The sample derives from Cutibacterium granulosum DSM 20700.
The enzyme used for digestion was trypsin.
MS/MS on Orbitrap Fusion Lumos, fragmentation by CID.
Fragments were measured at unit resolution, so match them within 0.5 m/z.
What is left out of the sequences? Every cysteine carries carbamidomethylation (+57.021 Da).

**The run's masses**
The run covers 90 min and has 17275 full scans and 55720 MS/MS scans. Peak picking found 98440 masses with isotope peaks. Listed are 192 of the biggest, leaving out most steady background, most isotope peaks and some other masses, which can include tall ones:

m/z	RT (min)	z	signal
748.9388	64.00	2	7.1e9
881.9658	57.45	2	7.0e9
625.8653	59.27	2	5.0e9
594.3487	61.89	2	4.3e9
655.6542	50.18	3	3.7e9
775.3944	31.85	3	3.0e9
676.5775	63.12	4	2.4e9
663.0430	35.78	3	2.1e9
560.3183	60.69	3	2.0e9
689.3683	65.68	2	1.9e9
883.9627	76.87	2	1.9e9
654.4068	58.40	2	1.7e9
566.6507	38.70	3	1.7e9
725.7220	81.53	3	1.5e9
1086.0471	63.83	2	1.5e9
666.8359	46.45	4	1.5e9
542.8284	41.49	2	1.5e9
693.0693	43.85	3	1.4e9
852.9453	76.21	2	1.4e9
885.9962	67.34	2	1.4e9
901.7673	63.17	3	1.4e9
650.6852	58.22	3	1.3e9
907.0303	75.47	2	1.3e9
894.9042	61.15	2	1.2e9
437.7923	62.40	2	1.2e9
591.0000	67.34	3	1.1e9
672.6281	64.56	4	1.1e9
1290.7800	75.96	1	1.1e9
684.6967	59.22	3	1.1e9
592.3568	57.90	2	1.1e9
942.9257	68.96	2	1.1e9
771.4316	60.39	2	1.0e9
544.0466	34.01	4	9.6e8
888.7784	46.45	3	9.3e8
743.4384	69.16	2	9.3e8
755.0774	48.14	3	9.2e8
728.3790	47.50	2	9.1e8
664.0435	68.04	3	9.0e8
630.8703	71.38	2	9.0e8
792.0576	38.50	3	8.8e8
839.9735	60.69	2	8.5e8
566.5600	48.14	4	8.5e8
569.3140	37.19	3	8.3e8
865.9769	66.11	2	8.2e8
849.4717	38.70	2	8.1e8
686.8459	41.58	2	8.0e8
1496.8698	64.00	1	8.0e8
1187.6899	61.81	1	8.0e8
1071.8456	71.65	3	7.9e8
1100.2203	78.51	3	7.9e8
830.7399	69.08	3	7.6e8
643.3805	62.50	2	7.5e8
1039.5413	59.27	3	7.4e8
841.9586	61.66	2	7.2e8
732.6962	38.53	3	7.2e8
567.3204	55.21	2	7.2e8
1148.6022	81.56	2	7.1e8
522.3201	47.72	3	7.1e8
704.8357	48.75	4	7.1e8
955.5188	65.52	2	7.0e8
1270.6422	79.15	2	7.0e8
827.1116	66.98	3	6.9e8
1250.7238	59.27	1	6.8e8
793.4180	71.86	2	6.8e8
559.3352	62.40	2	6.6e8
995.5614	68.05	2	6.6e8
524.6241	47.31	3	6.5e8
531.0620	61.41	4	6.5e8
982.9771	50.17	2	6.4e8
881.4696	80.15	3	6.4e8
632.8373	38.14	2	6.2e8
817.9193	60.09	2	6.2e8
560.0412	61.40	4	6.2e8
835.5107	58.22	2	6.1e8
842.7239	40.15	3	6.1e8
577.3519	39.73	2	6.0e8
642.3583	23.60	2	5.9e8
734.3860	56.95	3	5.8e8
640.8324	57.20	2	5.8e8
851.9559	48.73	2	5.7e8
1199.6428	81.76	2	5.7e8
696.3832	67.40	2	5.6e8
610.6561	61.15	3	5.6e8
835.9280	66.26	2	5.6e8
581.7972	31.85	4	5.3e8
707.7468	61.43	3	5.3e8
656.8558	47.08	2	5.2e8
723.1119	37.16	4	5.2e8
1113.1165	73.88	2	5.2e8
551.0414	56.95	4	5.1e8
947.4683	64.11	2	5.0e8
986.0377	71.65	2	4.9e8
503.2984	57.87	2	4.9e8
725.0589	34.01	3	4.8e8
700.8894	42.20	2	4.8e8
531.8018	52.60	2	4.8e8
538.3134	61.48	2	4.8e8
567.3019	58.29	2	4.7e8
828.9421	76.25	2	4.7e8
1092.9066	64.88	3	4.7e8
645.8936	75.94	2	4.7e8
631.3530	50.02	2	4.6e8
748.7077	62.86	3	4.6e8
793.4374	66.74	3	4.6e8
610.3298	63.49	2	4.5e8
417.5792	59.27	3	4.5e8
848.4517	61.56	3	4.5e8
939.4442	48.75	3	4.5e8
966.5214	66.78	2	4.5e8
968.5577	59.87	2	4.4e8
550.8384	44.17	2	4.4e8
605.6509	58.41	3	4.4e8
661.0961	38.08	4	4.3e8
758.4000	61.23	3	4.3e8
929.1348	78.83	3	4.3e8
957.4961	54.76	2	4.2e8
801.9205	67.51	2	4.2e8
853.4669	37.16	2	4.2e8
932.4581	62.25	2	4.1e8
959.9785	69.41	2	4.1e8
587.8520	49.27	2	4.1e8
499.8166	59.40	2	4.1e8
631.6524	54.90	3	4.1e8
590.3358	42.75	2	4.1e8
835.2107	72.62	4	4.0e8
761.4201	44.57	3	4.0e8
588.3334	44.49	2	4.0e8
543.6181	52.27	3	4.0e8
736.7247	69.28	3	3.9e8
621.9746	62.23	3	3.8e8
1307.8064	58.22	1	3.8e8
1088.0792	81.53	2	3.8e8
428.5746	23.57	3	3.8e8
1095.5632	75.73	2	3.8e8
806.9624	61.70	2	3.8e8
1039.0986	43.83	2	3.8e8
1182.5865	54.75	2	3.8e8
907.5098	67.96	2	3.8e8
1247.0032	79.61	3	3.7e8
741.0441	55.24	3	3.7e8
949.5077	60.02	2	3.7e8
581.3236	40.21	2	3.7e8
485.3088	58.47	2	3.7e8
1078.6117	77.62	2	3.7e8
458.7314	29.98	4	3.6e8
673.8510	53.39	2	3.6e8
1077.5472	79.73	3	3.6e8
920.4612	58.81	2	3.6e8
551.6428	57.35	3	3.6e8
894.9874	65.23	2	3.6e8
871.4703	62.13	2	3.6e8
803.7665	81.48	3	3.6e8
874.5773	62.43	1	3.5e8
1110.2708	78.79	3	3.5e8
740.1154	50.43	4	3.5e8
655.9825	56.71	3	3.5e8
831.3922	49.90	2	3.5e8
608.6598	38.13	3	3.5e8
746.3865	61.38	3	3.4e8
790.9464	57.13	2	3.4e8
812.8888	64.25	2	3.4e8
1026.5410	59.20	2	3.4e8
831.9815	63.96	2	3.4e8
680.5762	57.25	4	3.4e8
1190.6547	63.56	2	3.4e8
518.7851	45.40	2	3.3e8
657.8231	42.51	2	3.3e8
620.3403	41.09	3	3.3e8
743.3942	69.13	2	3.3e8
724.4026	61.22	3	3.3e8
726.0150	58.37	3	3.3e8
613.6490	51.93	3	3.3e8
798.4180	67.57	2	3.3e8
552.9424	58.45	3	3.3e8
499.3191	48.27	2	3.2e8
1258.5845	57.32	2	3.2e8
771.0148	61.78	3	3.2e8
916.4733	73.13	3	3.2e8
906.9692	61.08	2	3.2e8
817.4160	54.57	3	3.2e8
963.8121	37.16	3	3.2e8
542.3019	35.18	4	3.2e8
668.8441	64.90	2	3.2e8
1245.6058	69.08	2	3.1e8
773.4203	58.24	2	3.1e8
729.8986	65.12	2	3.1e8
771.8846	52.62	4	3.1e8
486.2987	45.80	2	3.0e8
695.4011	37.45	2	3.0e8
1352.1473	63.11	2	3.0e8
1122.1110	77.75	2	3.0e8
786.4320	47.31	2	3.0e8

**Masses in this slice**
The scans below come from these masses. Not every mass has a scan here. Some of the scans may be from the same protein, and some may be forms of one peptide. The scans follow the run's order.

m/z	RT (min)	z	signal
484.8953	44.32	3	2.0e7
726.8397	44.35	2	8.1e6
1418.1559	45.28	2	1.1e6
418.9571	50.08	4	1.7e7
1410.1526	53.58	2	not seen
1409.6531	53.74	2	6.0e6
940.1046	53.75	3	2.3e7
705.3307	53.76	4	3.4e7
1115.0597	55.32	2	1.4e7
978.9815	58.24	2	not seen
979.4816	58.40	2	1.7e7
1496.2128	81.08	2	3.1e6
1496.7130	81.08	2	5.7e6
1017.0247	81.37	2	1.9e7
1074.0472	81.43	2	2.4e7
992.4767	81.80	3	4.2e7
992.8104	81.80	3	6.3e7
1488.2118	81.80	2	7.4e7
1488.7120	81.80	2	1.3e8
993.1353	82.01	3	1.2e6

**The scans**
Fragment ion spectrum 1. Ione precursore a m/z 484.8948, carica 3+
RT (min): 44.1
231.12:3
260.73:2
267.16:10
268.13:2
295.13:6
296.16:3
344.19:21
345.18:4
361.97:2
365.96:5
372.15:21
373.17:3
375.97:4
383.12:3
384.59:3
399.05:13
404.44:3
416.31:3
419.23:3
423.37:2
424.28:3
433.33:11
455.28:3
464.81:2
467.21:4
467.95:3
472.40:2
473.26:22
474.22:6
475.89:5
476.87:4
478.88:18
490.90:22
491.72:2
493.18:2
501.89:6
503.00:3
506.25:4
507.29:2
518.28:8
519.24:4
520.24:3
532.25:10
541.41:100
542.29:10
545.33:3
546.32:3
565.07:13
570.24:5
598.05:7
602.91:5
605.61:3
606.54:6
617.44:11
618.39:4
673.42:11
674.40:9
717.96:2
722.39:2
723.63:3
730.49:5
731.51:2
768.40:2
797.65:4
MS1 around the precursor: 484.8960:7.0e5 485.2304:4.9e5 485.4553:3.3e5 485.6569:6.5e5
Peak labels: 383.12 -> y3 +AHR, 433.33 -> y7++, 490.90 -> y8++ +D, 541.41 -> y9++ +T, 399.05 -> y10+++ +I, 372.15 -> b3 +[Gln->pyro-Glu]-QFI, 473.26 -> b4 +T, 532.25 -> y9-H2O++, 231.12 -> a2, 344.19 -> a3, 478.88 -> prec-H2O+++, 373.17 -> b3 isotope, 474.22 -> b4 isotope
Top hit: [Gln->pyro-Glu]-QFITDDMVHAHR
Reliability: 99%
Protein: Pyruvate-flavodoxin oxidoreductase (L860_08700, A0A9X5R0A4)

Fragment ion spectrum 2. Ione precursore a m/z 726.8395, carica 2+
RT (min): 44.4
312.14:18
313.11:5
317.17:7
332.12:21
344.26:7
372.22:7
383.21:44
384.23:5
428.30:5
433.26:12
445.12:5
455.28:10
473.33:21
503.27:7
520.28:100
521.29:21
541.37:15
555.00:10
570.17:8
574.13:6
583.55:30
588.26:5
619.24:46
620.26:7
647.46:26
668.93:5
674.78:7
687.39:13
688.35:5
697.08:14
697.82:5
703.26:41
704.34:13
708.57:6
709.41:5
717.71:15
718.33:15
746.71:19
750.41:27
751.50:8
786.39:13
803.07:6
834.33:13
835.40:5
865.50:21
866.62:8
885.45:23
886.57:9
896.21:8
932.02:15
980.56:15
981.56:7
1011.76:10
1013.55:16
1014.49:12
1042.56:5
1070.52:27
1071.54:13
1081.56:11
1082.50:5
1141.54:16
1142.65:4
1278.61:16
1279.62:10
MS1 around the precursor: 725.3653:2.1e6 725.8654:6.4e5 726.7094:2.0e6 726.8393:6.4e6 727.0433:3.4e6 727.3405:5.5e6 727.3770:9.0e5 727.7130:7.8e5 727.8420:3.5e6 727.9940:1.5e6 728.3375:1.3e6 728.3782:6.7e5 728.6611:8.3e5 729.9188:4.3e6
Same neutral mass as scan 1, at another charge and at about the same time. Recurring here: scan 1's b3, b4, y3, y7++ and y9++.
Peak labels: 312.14 -> y2 +HR, 383.21 -> y3 +A, 520.28 -> y4 +H, 619.24 -> y5 +V, 750.41 -> y6 +M, 865.50 -> y7 +D, 433.26 -> y7++, 980.56 -> y8 +D, 1081.56 -> y9 +T, 541.37 -> y9++, 372.22 -> b3 +[Gln->pyro-Glu]-QFI, 473.33 -> b4 +T, 588.26 -> b5 +D, 703.26 -> b6 +D, 834.33 -> b7 +M, 1070.52 -> b9 +VH, 1141.54 -> b10 +A, 1278.61 -> b11 +H, 503.27 -> y4-NH3, 455.28 -> b4-H2O, 344.26 -> a3, 1042.56 -> a9, 717.71 -> prec-H2O++, 384.23 -> y3 isotope, 521.29 -> y4 isotope, 620.26 -> y5 isotope, 704.34 -> b6 isotope, 751.50 -> y6 isotope, 835.40 -> b7 isotope, 866.62 -> y7 isotope, 981.56 -> y8 isotope, 1071.54 -> b9 isotope, 1082.50 -> y9 isotope, 1142.65 -> b10 isotope, 1279.62 -> b11 isotope
Top hit: [Gln->pyro-Glu]-QFITDDMVHAHR
Reliability: 99%
Protein: Pyruvate-flavodoxin oxidoreductase (L860_08700, A0A9X5R0A4)

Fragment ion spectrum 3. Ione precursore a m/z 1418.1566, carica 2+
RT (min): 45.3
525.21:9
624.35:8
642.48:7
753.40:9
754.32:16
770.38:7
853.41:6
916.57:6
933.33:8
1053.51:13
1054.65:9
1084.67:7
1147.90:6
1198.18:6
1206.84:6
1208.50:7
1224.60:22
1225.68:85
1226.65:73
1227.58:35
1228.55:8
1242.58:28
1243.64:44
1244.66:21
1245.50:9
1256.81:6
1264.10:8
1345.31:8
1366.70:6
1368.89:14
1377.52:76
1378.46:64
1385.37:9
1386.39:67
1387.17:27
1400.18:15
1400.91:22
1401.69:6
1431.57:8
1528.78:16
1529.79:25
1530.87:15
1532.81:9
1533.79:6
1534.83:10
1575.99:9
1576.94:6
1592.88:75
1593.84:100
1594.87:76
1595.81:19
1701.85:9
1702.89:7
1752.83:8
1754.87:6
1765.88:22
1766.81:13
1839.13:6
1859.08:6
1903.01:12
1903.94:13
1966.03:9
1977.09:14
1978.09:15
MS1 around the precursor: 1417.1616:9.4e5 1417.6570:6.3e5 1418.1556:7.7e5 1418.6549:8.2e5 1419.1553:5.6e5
Peak labels: 754.32 -> y7, 853.41 -> y8 +V, 1366.70 -> y13, 1592.88 -> y15 +PE, 770.38 -> b6, 933.33 -> b7 +Y, 1242.58 -> b10 +HGD, 525.21 -> b4-NH3, 624.35 -> b5-NH3, 753.40 -> b6-NH3, 916.57 -> b7-NH3, 1053.51 -> b8-NH3, 1224.60 -> b10-H2O, 1225.68 -> b10-NH3, 1752.83 -> b15-NH3, 1054.65 -> b8-NH3 isotope, 1226.65 -> b10-NH3 isotope
Top hit: QYHLVEYHGDPEATEVLVCM[Oxidation]GSGAR via the M+1 peak
Reliability: 90%
Protein: Pyruvate-flavodoxin oxidoreductase (L860_08700, A0A9X5R0A4)

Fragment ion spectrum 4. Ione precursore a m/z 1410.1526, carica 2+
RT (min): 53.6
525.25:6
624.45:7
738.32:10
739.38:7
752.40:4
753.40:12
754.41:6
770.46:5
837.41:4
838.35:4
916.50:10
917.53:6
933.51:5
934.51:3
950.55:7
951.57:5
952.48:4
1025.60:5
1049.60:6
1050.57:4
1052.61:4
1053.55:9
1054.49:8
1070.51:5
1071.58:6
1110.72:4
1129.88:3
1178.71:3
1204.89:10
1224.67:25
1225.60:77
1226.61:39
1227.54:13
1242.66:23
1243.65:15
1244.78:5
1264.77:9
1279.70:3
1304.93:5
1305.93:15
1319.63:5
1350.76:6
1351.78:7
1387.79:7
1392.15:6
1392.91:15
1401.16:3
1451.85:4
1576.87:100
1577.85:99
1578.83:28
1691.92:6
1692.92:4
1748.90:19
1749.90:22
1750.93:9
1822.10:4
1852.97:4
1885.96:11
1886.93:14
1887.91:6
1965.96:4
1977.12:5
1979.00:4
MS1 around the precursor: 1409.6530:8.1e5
Peak labels: 738.32 -> y7, 837.41 -> y8 +V, 950.55 -> y9 +L, 1049.60 -> y10 +V, 1178.71 -> y11 +E, 1279.70 -> y12 +T, 1350.76 -> y13 +A, 1576.87 -> y15 +PE, 1691.92 -> y16 +D, 1748.90 -> y17 +G, 1885.96 -> y18 +H, 770.46 -> b6, 1070.51 -> b8 +YH, 1242.66 -> b10 +GD, 525.25 -> b4-NH3, 624.45 -> b5-NH3, 752.40 -> b6-H2O, 753.40 -> b6-NH3, 916.50 -> b7-NH3, 1052.61 -> b8-H2O, 1053.55 -> b8-NH3, 1110.72 -> b9-NH3, 1224.67 -> b10-H2O, 1225.60 -> b10-NH3, 1451.85 -> b12-NH3, 754.41 -> b6-NH3 isotope, 917.53 -> b7-NH3 isotope, 951.57 -> y9 isotope, 1050.57 -> y10 isotope, 1226.61 -> b10-NH3 isotope, 1243.65 -> b10 isotope, 1351.78 -> y13 isotope, 1577.85 -> y15 isotope, 1692.92 -> y16 isotope, 1749.90 -> y17 isotope, 1886.93 -> y18 isotope
Top hit: QYHLVEYHGDPEATEVLVCMGSGAR via the M+1 peak
Reliability: 99%
Protein: Pyruvate-flavodoxin oxidoreductase (L860_08700, A0A9X5R0A4)

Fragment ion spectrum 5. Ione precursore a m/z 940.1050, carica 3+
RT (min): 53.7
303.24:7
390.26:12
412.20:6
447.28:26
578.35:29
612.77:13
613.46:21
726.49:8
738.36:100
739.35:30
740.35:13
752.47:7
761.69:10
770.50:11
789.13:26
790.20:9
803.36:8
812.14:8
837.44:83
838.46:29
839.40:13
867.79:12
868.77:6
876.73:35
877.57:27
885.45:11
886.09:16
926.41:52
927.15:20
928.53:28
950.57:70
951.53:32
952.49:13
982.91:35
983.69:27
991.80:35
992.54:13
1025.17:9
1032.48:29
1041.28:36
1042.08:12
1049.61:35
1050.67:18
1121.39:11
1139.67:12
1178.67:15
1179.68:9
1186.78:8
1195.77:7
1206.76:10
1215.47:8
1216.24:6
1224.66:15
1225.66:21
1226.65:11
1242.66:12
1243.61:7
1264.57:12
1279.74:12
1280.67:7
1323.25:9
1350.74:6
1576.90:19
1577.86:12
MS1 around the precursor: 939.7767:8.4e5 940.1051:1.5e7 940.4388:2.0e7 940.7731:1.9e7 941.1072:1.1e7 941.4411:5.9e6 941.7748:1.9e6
Peak labels: 303.24 -> y3 +GAR, 390.26 -> y4 +S, 447.28 -> y5 +G, 578.35 -> y6 +M, 738.36 -> y7 +C, 837.44 -> y8 +V, 950.57 -> y9 +L, 1049.61 -> y10 +V, 1178.67 -> y11 +E, 1279.74 -> y12 +T, 1350.74 -> y13 +A, 1576.90 -> y15 +PE, 789.13 -> y15++, 1025.17 -> y19++, 1195.77 -> y22++ +LVE, 1264.57 -> y23++ +H, 770.50 -> b6, 1242.66 -> b10, 885.45 -> b15++, 991.80 -> b17++ +VL, 1041.28 -> b18++ +V, 1121.39 -> b19++ +C, 1215.47 -> b21++ +MG, 412.20 -> b3-NH3, 752.47 -> b6-H2O, 1224.66 -> b10-H2O, 1225.66 -> b10-NH3, 812.14 -> b14-H2O++, 613.46 -> a5, 739.35 -> y7 isotope, 838.46 -> y8 isotope, 951.53 -> y9 isotope, 1050.67 -> y10 isotope, 1179.68 -> y11 isotope, 1226.65 -> b10-NH3 isotope, 1243.61 -> b10 isotope, 1280.67 -> y12 isotope, 1577.86 -> y15 isotope
Top hit: QYHLVEYHGDPEATEVLVCMGSGAR
Reliability: 99%
Protein: Pyruvate-flavodoxin oxidoreductase (L860_08700, A0A9X5R0A4)

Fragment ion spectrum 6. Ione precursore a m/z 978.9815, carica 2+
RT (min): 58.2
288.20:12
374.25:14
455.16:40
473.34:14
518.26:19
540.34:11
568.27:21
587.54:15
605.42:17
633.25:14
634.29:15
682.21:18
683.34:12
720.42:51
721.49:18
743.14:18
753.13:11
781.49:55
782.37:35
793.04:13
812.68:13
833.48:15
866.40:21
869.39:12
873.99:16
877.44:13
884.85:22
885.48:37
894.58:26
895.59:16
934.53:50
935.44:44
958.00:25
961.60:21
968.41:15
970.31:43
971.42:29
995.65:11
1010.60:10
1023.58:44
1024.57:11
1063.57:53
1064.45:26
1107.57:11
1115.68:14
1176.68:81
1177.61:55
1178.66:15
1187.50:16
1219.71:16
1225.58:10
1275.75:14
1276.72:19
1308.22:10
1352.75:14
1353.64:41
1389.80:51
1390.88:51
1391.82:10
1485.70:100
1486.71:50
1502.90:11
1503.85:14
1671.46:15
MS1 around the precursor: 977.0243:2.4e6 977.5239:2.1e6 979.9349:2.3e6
Peak labels: 288.20 -> y2 +LR, 518.26 -> y4 +DD, 633.25 -> y5 +D, 720.42 -> y6 +S, 833.48 -> y7 +L, 934.53 -> y8 +T, 1063.57 -> y9 +E, 1176.68 -> y10 +L, 1275.75 -> y11 +V, 1389.80 -> y12 +N, 1502.90 -> y13 +L, 455.16 -> b4, 568.27 -> b5 +L, 781.49 -> b7 +NV, 894.58 -> b8 +L, 1023.58 -> b9 +E, 743.14 -> y13-H2O++, 877.44 -> b8-NH3, 1107.57 -> b10-NH3, 1219.71 -> b11-H2O, 540.34 -> a5, 970.31 -> prec-H2O++, 721.49 -> y6 isotope, 782.37 -> b7 isotope, 895.59 -> b8 isotope, 1024.57 -> b9 isotope, 1064.45 -> y9 isotope, 1177.61 -> y10 isotope, 1390.88 -> y12 isotope
Top hit: TSHELNVLETLSDDDLR
Reliability: 99%
Protein: Pyruvate-flavodoxin oxidoreductase (L860_08700, A0A9X5R0A4)

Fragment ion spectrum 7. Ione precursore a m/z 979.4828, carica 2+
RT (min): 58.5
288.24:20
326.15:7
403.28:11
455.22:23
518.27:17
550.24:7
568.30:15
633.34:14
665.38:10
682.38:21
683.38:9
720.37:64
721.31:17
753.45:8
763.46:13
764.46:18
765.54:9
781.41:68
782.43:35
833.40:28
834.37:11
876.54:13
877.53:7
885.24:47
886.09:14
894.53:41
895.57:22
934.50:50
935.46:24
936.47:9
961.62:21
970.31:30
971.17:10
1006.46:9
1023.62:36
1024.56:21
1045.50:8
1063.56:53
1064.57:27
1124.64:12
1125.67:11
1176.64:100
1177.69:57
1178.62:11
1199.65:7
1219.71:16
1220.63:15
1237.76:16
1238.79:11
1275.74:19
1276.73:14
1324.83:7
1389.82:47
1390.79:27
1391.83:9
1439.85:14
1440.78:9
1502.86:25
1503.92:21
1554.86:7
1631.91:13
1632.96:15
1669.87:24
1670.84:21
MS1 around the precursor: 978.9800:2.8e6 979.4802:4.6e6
Peak labels: 288.24 -> y2 +LR, 403.28 -> y3 +D, 518.27 -> y4 +D, 633.34 -> y5 +D, 720.37 -> y6 +S, 833.40 -> y7 +L, 934.50 -> y8 +T, 1063.56 -> y9 +E, 1176.64 -> y10 +L, 1275.74 -> y11 +V, 1389.82 -> y12 +N, 1502.86 -> y13 +L, 1631.91 -> y14 +E, 885.24 -> y15++ +H, 326.15 -> b3 +TSH, 455.22 -> b4 +E, 568.30 -> b5 +L, 682.38 -> b6 +N, 781.41 -> b7 +V, 894.53 -> b8 +L, 1023.62 -> b9 +E, 1124.64 -> b10 +T, 1237.76 -> b11 +L, 1324.83 -> b12 +S, 1439.85 -> b13 +D, 1554.86 -> b14 +D, 1669.87 -> b15 +D, 1045.50 -> y9-H2O, 550.24 -> b5-H2O, 665.38 -> b6-NH3, 763.46 -> b7-H2O, 764.46 -> b7-NH3, 876.54 -> b8-H2O, 1006.46 -> b9-NH3, 1219.71 -> b11-H2O, 753.45 -> a7, 970.31 -> prec-H2O++, 683.38 -> b6 isotope, 721.31 -> y6 isotope, 765.54 -> b7-NH3 isotope, 782.43 -> b7 isotope, 834.37 -> y7 isotope, 895.57 -> b8 isotope, 935.46 -> y8 isotope, 1024.56 -> b9 isotope, 1064.57 -> y9 isotope, 1177.69 -> y10 isotope, 1238.79 -> b11 isotope, 1276.73 -> y11 isotope, 1390.79 -> y12 isotope, 1440.78 -> b13 isotope, 1503.92 -> y13 isotope, 1632.96 -> y14 isotope, 1670.84 -> b15 isotope
Top hit: TSHELNVLETLSDDDLR via the M+1 peak
Reliability: 99%
Protein: Pyruvate-flavodoxin oxidoreductase (L860_08700, A0A9X5R0A4)

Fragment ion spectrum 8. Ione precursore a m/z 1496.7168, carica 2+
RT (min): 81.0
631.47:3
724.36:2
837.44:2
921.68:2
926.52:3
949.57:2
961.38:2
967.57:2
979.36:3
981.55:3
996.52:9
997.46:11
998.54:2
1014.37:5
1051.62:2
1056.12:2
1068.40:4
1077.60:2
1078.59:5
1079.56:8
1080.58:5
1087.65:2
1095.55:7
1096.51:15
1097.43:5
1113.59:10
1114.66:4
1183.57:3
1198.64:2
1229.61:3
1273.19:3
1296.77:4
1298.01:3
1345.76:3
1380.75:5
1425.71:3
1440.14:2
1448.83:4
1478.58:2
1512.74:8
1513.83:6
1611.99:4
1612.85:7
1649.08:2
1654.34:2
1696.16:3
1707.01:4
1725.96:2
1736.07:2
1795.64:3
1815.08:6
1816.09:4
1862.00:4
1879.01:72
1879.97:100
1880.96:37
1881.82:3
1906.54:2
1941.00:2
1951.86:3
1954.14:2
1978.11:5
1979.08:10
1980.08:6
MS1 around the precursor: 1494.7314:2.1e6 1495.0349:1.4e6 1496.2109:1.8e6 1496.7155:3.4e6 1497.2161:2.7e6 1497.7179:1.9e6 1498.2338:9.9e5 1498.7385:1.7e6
Peak labels: 921.68 -> y8, 1183.57 -> y10 +M[Oxidation]D, 1296.77 -> y11 +I, 1425.71 -> y12 +E, 1512.74 -> y13 +S, 1611.99 -> y14 +V, 1879.01 -> y17 +PGI, 1978.11 -> y18 +V, 1345.76 -> y24++, 1014.37 -> b9, 1113.59 -> b10 +V, 1380.75 -> b13 +PGI, 1707.01 -> y15-H2O, 1862.00 -> y17-NH3, 926.52 -> b8-NH3, 996.52 -> b9-H2O, 997.46 -> b9-NH3, 1095.55 -> b10-H2O, 1096.51 -> b10-NH3, 998.54 -> b9-NH3 isotope, 1097.43 -> b10-NH3 isotope, 1114.66 -> b10 isotope, 1513.83 -> y13 isotope, 1879.97 -> y17 isotope
Top hit: ETANSYYNAVPGIVSEIM[Oxidation]DQFAELTGR via the M+1 peak
Reliability: 90%
Protein: Pyruvate-flavodoxin oxidoreductase (L860_08700, A0A9X5R0A4)

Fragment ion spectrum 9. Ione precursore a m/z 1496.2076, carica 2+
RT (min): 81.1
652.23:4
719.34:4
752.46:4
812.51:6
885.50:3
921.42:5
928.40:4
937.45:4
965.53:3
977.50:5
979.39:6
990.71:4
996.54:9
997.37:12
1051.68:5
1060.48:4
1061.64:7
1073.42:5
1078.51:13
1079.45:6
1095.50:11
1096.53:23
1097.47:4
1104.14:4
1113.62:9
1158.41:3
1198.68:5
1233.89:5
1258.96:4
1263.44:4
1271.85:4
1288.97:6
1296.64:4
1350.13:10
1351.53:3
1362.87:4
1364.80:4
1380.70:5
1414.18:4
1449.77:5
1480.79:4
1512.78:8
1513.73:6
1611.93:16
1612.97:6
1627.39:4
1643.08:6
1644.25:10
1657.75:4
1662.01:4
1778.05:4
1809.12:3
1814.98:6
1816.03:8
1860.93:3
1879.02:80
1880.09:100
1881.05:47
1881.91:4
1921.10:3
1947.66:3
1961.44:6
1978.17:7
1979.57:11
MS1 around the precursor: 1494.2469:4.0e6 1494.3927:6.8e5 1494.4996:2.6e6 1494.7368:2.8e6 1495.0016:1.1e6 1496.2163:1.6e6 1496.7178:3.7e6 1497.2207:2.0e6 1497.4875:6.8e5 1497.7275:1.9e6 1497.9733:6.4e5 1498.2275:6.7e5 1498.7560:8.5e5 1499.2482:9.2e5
Peak labels: 1296.64 -> y11, 1512.78 -> y13 +SE, 1611.93 -> y14 +V, 1879.02 -> y17 +PGI, 1978.17 -> y18 +V, 1113.62 -> b10, 1380.70 -> b13 +PGI, 1809.12 -> b17, 812.51 -> b7-NH3, 996.54 -> b9-H2O, 997.37 -> b9-NH3, 1095.50 -> b10-H2O, 1096.53 -> b10-NH3, 1362.87 -> b13-H2O, 1097.47 -> b10-NH3 isotope, 1513.73 -> y13 isotope, 1612.97 -> y14 isotope, 1880.09 -> y17 isotope
Top hit: ETANSYYNAVPGIVSEIM[Oxidation]DQFAELTGR
Reliability: 90%
Protein: Pyruvate-flavodoxin oxidoreductase (L860_08700, A0A9X5R0A4)

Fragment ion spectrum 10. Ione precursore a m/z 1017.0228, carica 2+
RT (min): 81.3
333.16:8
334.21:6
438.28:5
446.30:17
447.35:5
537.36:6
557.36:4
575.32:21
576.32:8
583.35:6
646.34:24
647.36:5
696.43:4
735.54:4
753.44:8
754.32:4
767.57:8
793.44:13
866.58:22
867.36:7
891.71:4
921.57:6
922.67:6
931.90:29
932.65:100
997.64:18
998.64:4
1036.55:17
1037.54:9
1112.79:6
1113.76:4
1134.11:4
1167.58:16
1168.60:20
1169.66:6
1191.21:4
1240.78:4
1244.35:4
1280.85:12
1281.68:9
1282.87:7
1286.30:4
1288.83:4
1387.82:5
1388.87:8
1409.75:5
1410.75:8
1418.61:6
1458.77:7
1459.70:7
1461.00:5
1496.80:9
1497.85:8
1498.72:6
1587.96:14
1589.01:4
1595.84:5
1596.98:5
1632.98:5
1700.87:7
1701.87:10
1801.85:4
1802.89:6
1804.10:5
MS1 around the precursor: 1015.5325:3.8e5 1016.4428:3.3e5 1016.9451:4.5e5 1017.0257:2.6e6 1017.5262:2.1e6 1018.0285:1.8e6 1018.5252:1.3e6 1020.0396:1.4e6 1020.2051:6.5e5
Peak labels: 333.16 -> y3 +TGR, 446.30 -> y4 +L, 575.32 -> y5 +E, 646.34 -> y6 +A, 793.44 -> y7 +F, 921.57 -> y8 +Q, 1036.55 -> y9 +D, 1167.58 -> y10 +M, 1280.85 -> y11 +I, 1409.75 -> y12 +E, 1496.80 -> y13 +S, 1595.84 -> y14 +V, 931.90 -> y17++ +PGI, 438.28 -> b5, 537.36 -> b6 +V, 753.44 -> b8 +SE, 866.58 -> b9 +I, 997.64 -> b10 +M, 1240.78 -> b12 +DQ, 1387.82 -> b13 +F, 1458.77 -> b14 +A, 1587.96 -> b15 +E, 1700.87 -> b16 +L, 1801.85 -> b17 +T, 557.36 -> y5-H2O, 735.54 -> b8-H2O, 447.35 -> y4 isotope, 576.32 -> y5 isotope, 647.36 -> y6 isotope, 754.32 -> b8 isotope, 998.64 -> b10 isotope, 1037.54 -> y9 isotope, 1281.68 -> y11 isotope, 1459.70 -> b14 isotope, 1497.85 -> y13 isotope, 1589.01 -> b15 isotope, 1596.98 -> y14 isotope
Top hit: AVPGIVSEIMDQFAELTGR
Reliability: 99%
Protein: Pyruvate-flavodoxin oxidoreductase (L860_08700, A0A9X5R0A4)

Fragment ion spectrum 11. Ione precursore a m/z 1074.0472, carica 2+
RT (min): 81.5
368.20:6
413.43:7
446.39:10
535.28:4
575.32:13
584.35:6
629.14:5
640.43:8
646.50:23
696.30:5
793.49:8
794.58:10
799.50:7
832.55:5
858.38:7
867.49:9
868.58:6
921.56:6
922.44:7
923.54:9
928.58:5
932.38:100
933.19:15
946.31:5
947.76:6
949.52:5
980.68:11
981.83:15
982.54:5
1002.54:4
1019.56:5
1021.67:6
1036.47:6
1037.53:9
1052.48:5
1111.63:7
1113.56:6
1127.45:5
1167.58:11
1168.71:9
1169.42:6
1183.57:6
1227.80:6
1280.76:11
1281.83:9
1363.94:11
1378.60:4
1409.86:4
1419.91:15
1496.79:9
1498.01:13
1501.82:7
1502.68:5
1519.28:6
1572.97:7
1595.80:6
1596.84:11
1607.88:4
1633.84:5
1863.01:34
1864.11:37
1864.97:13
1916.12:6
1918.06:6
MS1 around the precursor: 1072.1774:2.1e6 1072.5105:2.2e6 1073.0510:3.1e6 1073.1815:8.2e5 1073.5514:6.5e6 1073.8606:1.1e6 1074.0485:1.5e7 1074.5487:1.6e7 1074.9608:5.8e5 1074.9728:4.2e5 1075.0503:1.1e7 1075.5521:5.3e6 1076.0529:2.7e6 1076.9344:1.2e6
Against scan 10, this peptide measures about 114.05 Da heavier. Recurring here: that scan's y8, y9, y10, y11, y12, y13, y14 and y17++. Shifted by that mass: scan 10's b8 to 867.49 (b9 here), b9 to 980.68 (b10 here), b10 to 1111.63 (b11 here), b13 to 1501.82 (b14 here), b14 to 1572.97 (b15 here).
Peak labels: 446.39 -> y4, 575.32 -> y5 +E, 646.50 -> y6 +A, 793.49 -> y7 +F, 921.56 -> y8 +Q, 1036.47 -> y9 +D, 1167.58 -> y10 +M, 584.35 -> y10++, 1280.76 -> y11 +I, 1409.86 -> y12 +E, 1496.79 -> y13 +S, 1595.80 -> y14 +V, 1863.01 -> y17 +PGI, 932.38 -> y17++, 981.83 -> y18++ +V, 867.49 -> b9, 980.68 -> b10 +I, 1111.63 -> b11 +M, 1501.82 -> b14 +DQF, 1572.97 -> b15 +A, 1916.12 -> b18 +ELT, 1019.56 -> y9-NH3, 535.28 -> b6-NH3, 868.58 -> b9 isotope, 1168.71 -> y10 isotope, 1281.83 -> y11 isotope, 1502.68 -> b14 isotope, 1864.11 -> y17 isotope
Top hit: NAVPGIVSEIMDQFAELTGR
Reliability: 99%
Protein: Pyruvate-flavodoxin oxidoreductase (L860_08700, A0A9X5R0A4)

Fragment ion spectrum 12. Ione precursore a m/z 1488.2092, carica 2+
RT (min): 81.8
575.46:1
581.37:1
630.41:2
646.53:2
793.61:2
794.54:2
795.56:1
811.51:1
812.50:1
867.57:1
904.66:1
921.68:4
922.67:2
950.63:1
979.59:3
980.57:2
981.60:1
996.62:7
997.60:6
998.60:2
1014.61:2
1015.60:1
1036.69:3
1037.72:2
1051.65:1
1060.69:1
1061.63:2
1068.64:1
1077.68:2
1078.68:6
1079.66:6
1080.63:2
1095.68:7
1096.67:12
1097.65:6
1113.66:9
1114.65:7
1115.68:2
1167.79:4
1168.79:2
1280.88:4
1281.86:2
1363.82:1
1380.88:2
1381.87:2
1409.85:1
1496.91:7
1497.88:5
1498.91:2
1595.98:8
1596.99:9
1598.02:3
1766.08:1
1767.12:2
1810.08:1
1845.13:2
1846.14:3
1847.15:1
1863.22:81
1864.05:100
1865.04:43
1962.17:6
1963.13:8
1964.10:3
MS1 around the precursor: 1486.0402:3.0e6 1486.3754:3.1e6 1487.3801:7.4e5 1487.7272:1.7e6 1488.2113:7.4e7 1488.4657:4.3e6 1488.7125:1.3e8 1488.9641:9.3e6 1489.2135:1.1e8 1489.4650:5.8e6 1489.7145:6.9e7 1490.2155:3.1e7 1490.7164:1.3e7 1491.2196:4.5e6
Compared with scan 9, this peptide measures about 16.00 Da lighter. Recurring here: that scan's b10 and b13. Moved by the same mass: that scan's y13 to 1496.91, y14 to 1595.98, y17 to 1863.22, y18 to 1962.17.
Peak labels: 575.46 -> y5, 646.53 -> y6 +A, 793.61 -> y7 +F, 921.68 -> y8 +Q, 1036.69 -> y9 +D, 1167.79 -> y10 +M, 1409.85 -> y12 +EI, 1496.91 -> y13 +S, 1595.98 -> y14 +V, 1863.22 -> y17 +PGI, 1962.17 -> y18 +V, 1113.66 -> b10, 1380.88 -> b13 +PGI, 1846.14 -> y17-NH3, 812.50 -> b7-NH3, 996.62 -> b9-H2O, 1095.68 -> b10-H2O, 1096.67 -> b10-NH3, 922.67 -> y8 isotope, 1037.72 -> y9 isotope, 1097.65 -> b10-NH3 isotope, 1114.65 -> b10 isotope, 1168.79 -> y10 isotope, 1381.87 -> b13 isotope, 1497.88 -> y13 isotope, 1596.99 -> y14 isotope, 1847.15 -> y17-NH3 isotope, 1864.05 -> y17 isotope, 1963.13 -> y18 isotope
Top hit: ETANSYYNAVPGIVSEIMDQFAELTGR
Reliability: 99%
Protein: Pyruvate-flavodoxin oxidoreductase (L860_08700, A0A9X5R0A4)

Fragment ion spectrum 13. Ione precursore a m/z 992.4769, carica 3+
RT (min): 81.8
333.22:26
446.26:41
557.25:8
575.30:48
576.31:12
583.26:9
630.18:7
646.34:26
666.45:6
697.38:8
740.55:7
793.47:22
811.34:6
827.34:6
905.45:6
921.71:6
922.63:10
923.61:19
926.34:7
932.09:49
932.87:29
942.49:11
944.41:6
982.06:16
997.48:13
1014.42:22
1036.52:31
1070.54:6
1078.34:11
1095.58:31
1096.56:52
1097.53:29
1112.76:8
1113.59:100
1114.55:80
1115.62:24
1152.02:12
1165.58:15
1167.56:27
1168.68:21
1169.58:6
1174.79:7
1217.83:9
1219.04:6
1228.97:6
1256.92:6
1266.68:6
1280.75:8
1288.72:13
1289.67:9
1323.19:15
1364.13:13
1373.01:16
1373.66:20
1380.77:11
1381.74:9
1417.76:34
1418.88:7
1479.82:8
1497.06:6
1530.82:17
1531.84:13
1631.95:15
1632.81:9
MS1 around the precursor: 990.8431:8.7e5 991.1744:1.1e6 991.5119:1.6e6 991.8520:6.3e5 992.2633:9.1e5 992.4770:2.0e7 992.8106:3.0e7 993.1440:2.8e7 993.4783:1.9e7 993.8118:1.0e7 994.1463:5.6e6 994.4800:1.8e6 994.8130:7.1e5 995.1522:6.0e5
The same neutral mass as scan 12, at another charge and at about the same time. Recurring here: scan 12's b10, b13, y5, y6, y7, y9 and y10.
Peak labels: 333.22 -> y3 +TGR, 446.26 -> y4 +L, 575.30 -> y5 +E, 646.34 -> y6 +A, 793.47 -> y7 +F, 1036.52 -> y9 +DQ, 1167.56 -> y10 +M, 932.09 -> y17++, 1373.66 -> y25++, 666.45 -> b6, 1014.42 -> b9 +YNA, 1113.59 -> b10 +V, 1380.77 -> b13 +PGI, 1479.82 -> b14 +V, 1165.58 -> b21++, 811.34 -> b7-H2O, 926.34 -> b8-NH3, 997.48 -> b9-NH3, 1095.58 -> b10-H2O, 1096.56 -> b10-NH3, 1280.75 -> y23++ or y11, 576.31 -> y5 isotope, 1097.53 -> b10-NH3 isotope, 1114.55 -> b10 isotope, 1168.68 -> y10 isotope, 1381.74 -> b13 isotope
Top hit: ETANSYYNAVPGIVSEIMDQFAELTGR
Reliability: 99%
Protein: Pyruvate-flavodoxin oxidoreductase (L860_08700, A0A9X5R0A4)

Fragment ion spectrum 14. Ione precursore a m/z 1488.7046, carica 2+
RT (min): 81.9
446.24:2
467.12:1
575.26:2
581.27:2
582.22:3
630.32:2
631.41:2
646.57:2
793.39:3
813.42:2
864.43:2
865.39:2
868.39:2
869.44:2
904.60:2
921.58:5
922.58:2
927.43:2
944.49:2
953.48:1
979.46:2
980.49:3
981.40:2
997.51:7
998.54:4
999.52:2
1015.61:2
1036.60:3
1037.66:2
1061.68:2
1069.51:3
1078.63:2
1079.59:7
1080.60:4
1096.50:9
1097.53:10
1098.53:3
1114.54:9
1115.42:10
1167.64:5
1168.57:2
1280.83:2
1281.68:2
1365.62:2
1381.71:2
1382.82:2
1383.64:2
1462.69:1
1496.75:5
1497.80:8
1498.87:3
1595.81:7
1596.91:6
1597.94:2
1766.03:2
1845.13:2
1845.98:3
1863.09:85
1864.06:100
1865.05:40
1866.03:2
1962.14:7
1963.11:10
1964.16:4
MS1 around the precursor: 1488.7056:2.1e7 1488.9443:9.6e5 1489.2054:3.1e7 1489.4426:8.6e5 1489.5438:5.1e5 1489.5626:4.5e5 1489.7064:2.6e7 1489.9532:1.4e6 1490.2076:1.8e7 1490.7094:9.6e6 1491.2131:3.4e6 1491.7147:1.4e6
Relative to scan 13, the neutral mass is about 0.99 Da heavier. The peaks in common include scan 13's y4, y6, y7, y9 and y10.
Peak labels: 446.24 -> y4, 646.57 -> y6 +AE, 793.39 -> y7 +F, 921.58 -> y8 +Q, 1036.60 -> y9 +D, 1167.64 -> y10 +M, 1496.75 -> y13 +SEI, 1595.81 -> y14 +V, 1863.09 -> y17 +PGI, 1962.14 -> y18 +V, 944.49 -> b8, 1015.61 -> b9 +A, 1114.54 -> b10 +V, 1381.71 -> b13 +PGI, 1845.13 -> y17-H2O, 813.42 -> b7-NH3, 927.43 -> b8-NH3, 997.51 -> b9-H2O, 1096.50 -> b10-H2O, 1097.53 -> b10-NH3, 922.58 -> y8 isotope, 1037.66 -> y9 isotope, 1098.53 -> b10-NH3 isotope, 1168.57 -> y10 isotope, 1382.82 -> b13 isotope, 1596.91 -> y14 isotope, 1864.06 -> y17 isotope, 1963.11 -> y18 isotope
Top hit: ETAN[Deamidated]SYYNAVPGIVSEIMDQFAELTGR
Reliability: 75%
Competing matches: ETANSYYN[Deamidated]AVPGIVSEIMDQFAELTGR - 15%
These differ only in where the modification sits.
Protein: Pyruvate-flavodoxin oxidoreductase (L860_08700, A0A9X5R0A4)

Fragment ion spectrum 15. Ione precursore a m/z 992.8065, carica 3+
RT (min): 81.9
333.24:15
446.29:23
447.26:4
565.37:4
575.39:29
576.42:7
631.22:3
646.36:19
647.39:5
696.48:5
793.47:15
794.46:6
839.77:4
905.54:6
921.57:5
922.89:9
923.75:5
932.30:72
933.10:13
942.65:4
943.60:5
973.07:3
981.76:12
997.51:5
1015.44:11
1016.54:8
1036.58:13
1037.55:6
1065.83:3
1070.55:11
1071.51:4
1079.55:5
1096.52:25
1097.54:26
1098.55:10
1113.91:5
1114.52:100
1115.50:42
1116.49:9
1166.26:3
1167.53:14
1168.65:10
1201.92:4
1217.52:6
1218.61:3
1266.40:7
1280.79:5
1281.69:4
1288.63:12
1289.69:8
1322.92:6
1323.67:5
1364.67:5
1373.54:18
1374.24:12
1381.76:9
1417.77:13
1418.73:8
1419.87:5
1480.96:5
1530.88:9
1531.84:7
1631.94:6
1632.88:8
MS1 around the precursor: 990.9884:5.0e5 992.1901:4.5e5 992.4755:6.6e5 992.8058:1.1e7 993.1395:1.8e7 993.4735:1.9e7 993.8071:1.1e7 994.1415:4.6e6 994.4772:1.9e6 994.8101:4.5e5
Peak labels: 333.24 -> y3 +TGR, 446.29 -> y4 +L, 575.39 -> y5 +E, 646.36 -> y6 +A, 793.47 -> y7 +F, 921.57 -> y8 +Q, 1036.58 -> y9 +D, 1167.53 -> y10 +M, 932.30 -> y17++, 981.76 -> y18++ +V, 1015.44 -> b9, 1114.52 -> b10 +V, 1381.76 -> b13 +PGI, 905.54 -> b17++, 1166.26 -> b21++, 997.51 -> b9-H2O, 1096.52 -> b10-H2O, 1097.54 -> b10-NH3, 1373.54 -> b25++ or y25++, 447.26 -> y4 isotope, 576.42 -> y5 isotope, 647.39 -> y6 isotope, 794.46 -> y7 isotope, 1016.54 -> b9 isotope, 1037.55 -> y9 isotope, 1098.55 -> b10-NH3 isotope, 1115.50 -> b10 isotope, 1168.65 -> y10 isotope
Top hit: ETAN[Deamidated]SYYNAVPGIVSEIMDQFAELTGR
Reliability: 50%
Competing matches: ETANSYYN[Deamidated]AVPGIVSEIMDQFAELTGR - 45%
These differ only in where the modification sits.
Protein: Pyruvate-flavodoxin oxidoreductase (L860_08700, A0A9X5R0A4)

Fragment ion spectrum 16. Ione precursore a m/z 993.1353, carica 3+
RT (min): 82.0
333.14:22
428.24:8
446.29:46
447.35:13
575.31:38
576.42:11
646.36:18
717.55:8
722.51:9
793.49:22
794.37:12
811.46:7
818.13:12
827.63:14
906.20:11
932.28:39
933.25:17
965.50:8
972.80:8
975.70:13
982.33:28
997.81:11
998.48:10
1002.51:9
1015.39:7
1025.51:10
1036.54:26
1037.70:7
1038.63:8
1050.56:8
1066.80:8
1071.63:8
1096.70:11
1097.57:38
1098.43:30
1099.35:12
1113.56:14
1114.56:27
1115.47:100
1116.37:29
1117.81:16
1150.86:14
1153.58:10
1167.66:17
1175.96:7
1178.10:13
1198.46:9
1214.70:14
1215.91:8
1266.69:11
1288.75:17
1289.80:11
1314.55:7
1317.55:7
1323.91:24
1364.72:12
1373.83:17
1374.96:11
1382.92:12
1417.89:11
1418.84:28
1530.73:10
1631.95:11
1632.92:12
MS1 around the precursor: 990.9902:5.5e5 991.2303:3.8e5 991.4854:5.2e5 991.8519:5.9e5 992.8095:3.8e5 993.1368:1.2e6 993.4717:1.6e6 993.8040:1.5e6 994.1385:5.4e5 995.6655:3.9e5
Peak labels: nothing assigned
Top hit: no peptide assigned

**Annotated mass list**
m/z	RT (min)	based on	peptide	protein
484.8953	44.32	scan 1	[Gln->pyro-Glu]-QFITDDMVHAHR	Pyruvate-flavodoxin oxidoreductase (A0A9X5R0A4)
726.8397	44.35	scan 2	[Gln->pyro-Glu]-QFITDDMVHAHR	Pyruvate-flavodoxin oxidoreductase (A0A9X5R0A4)
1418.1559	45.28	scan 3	QYHLVEYHGDPEATEVLVCM[Oxidation]GSGAR via the M+1 peak	Pyruvate-flavodoxin oxidoreductase (A0A9X5R0A4)
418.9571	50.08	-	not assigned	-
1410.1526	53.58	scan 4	QYHLVEYHGDPEATEVLVCMGSGAR via the M+1 peak	Pyruvate-flavodoxin oxidoreductase (A0A9X5R0A4)
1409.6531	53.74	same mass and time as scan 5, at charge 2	QYHLVEYHGDPEATEVLVCMGSGAR	Pyruvate-flavodoxin oxidoreductase (A0A9X5R0A4)
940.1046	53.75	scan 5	QYHLVEYHGDPEATEVLVCMGSGAR	Pyruvate-flavodoxin oxidoreductase (A0A9X5R0A4)
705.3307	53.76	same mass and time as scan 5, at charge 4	QYHLVEYHGDPEATEVLVCMGSGAR	Pyruvate-flavodoxin oxidoreductase (A0A9X5R0A4)
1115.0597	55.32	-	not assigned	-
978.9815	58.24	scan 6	TSHELNVLETLSDDDLR	Pyruvate-flavodoxin oxidoreductase (A0A9X5R0A4)
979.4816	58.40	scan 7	TSHELNVLETLSDDDLR via the M+1 peak	Pyruvate-flavodoxin oxidoreductase (A0A9X5R0A4)
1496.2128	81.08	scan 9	ETANSYYNAVPGIVSEIM[Oxidation]DQFAELTGR	Pyruvate-flavodoxin oxidoreductase (A0A9X5R0A4)
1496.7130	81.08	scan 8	ETANSYYNAVPGIVSEIM[Oxidation]DQFAELTGR via the M+1 peak	Pyruvate-flavodoxin oxidoreductase (A0A9X5R0A4)
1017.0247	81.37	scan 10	AVPGIVSEIMDQFAELTGR	Pyruvate-flavodoxin oxidoreductase (A0A9X5R0A4)
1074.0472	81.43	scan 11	NAVPGIVSEIMDQFAELTGR	Pyruvate-flavodoxin oxidoreductase (A0A9X5R0A4)
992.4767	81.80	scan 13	ETANSYYNAVPGIVSEIMDQFAELTGR	Pyruvate-flavodoxin oxidoreductase (A0A9X5R0A4)
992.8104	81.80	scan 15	ETAN[Deamidated]SYYNAVPGIVSEIMDQFAELTGR (site uncertain)	Pyruvate-flavodoxin oxidoreductase (A0A9X5R0A4)
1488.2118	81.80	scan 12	ETANSYYNAVPGIVSEIMDQFAELTGR	Pyruvate-flavodoxin oxidoreductase (A0A9X5R0A4)
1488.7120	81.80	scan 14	ETAN[Deamidated]SYYNAVPGIVSEIMDQFAELTGR (site uncertain)	Pyruvate-flavodoxin oxidoreductase (A0A9X5R0A4)
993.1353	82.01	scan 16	not assigned	-

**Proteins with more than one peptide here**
- Scans 1, 2, 3, 4, 5, 6, 7, 8, 9, 10, 11, 12, 13, 14 and 15: 6 peptides of Pyruvate-flavodoxin oxidoreductase (L860_08700, A0A9X5R0A4). These scans cover residues 176-204 and 230-281 of its 1199 residues.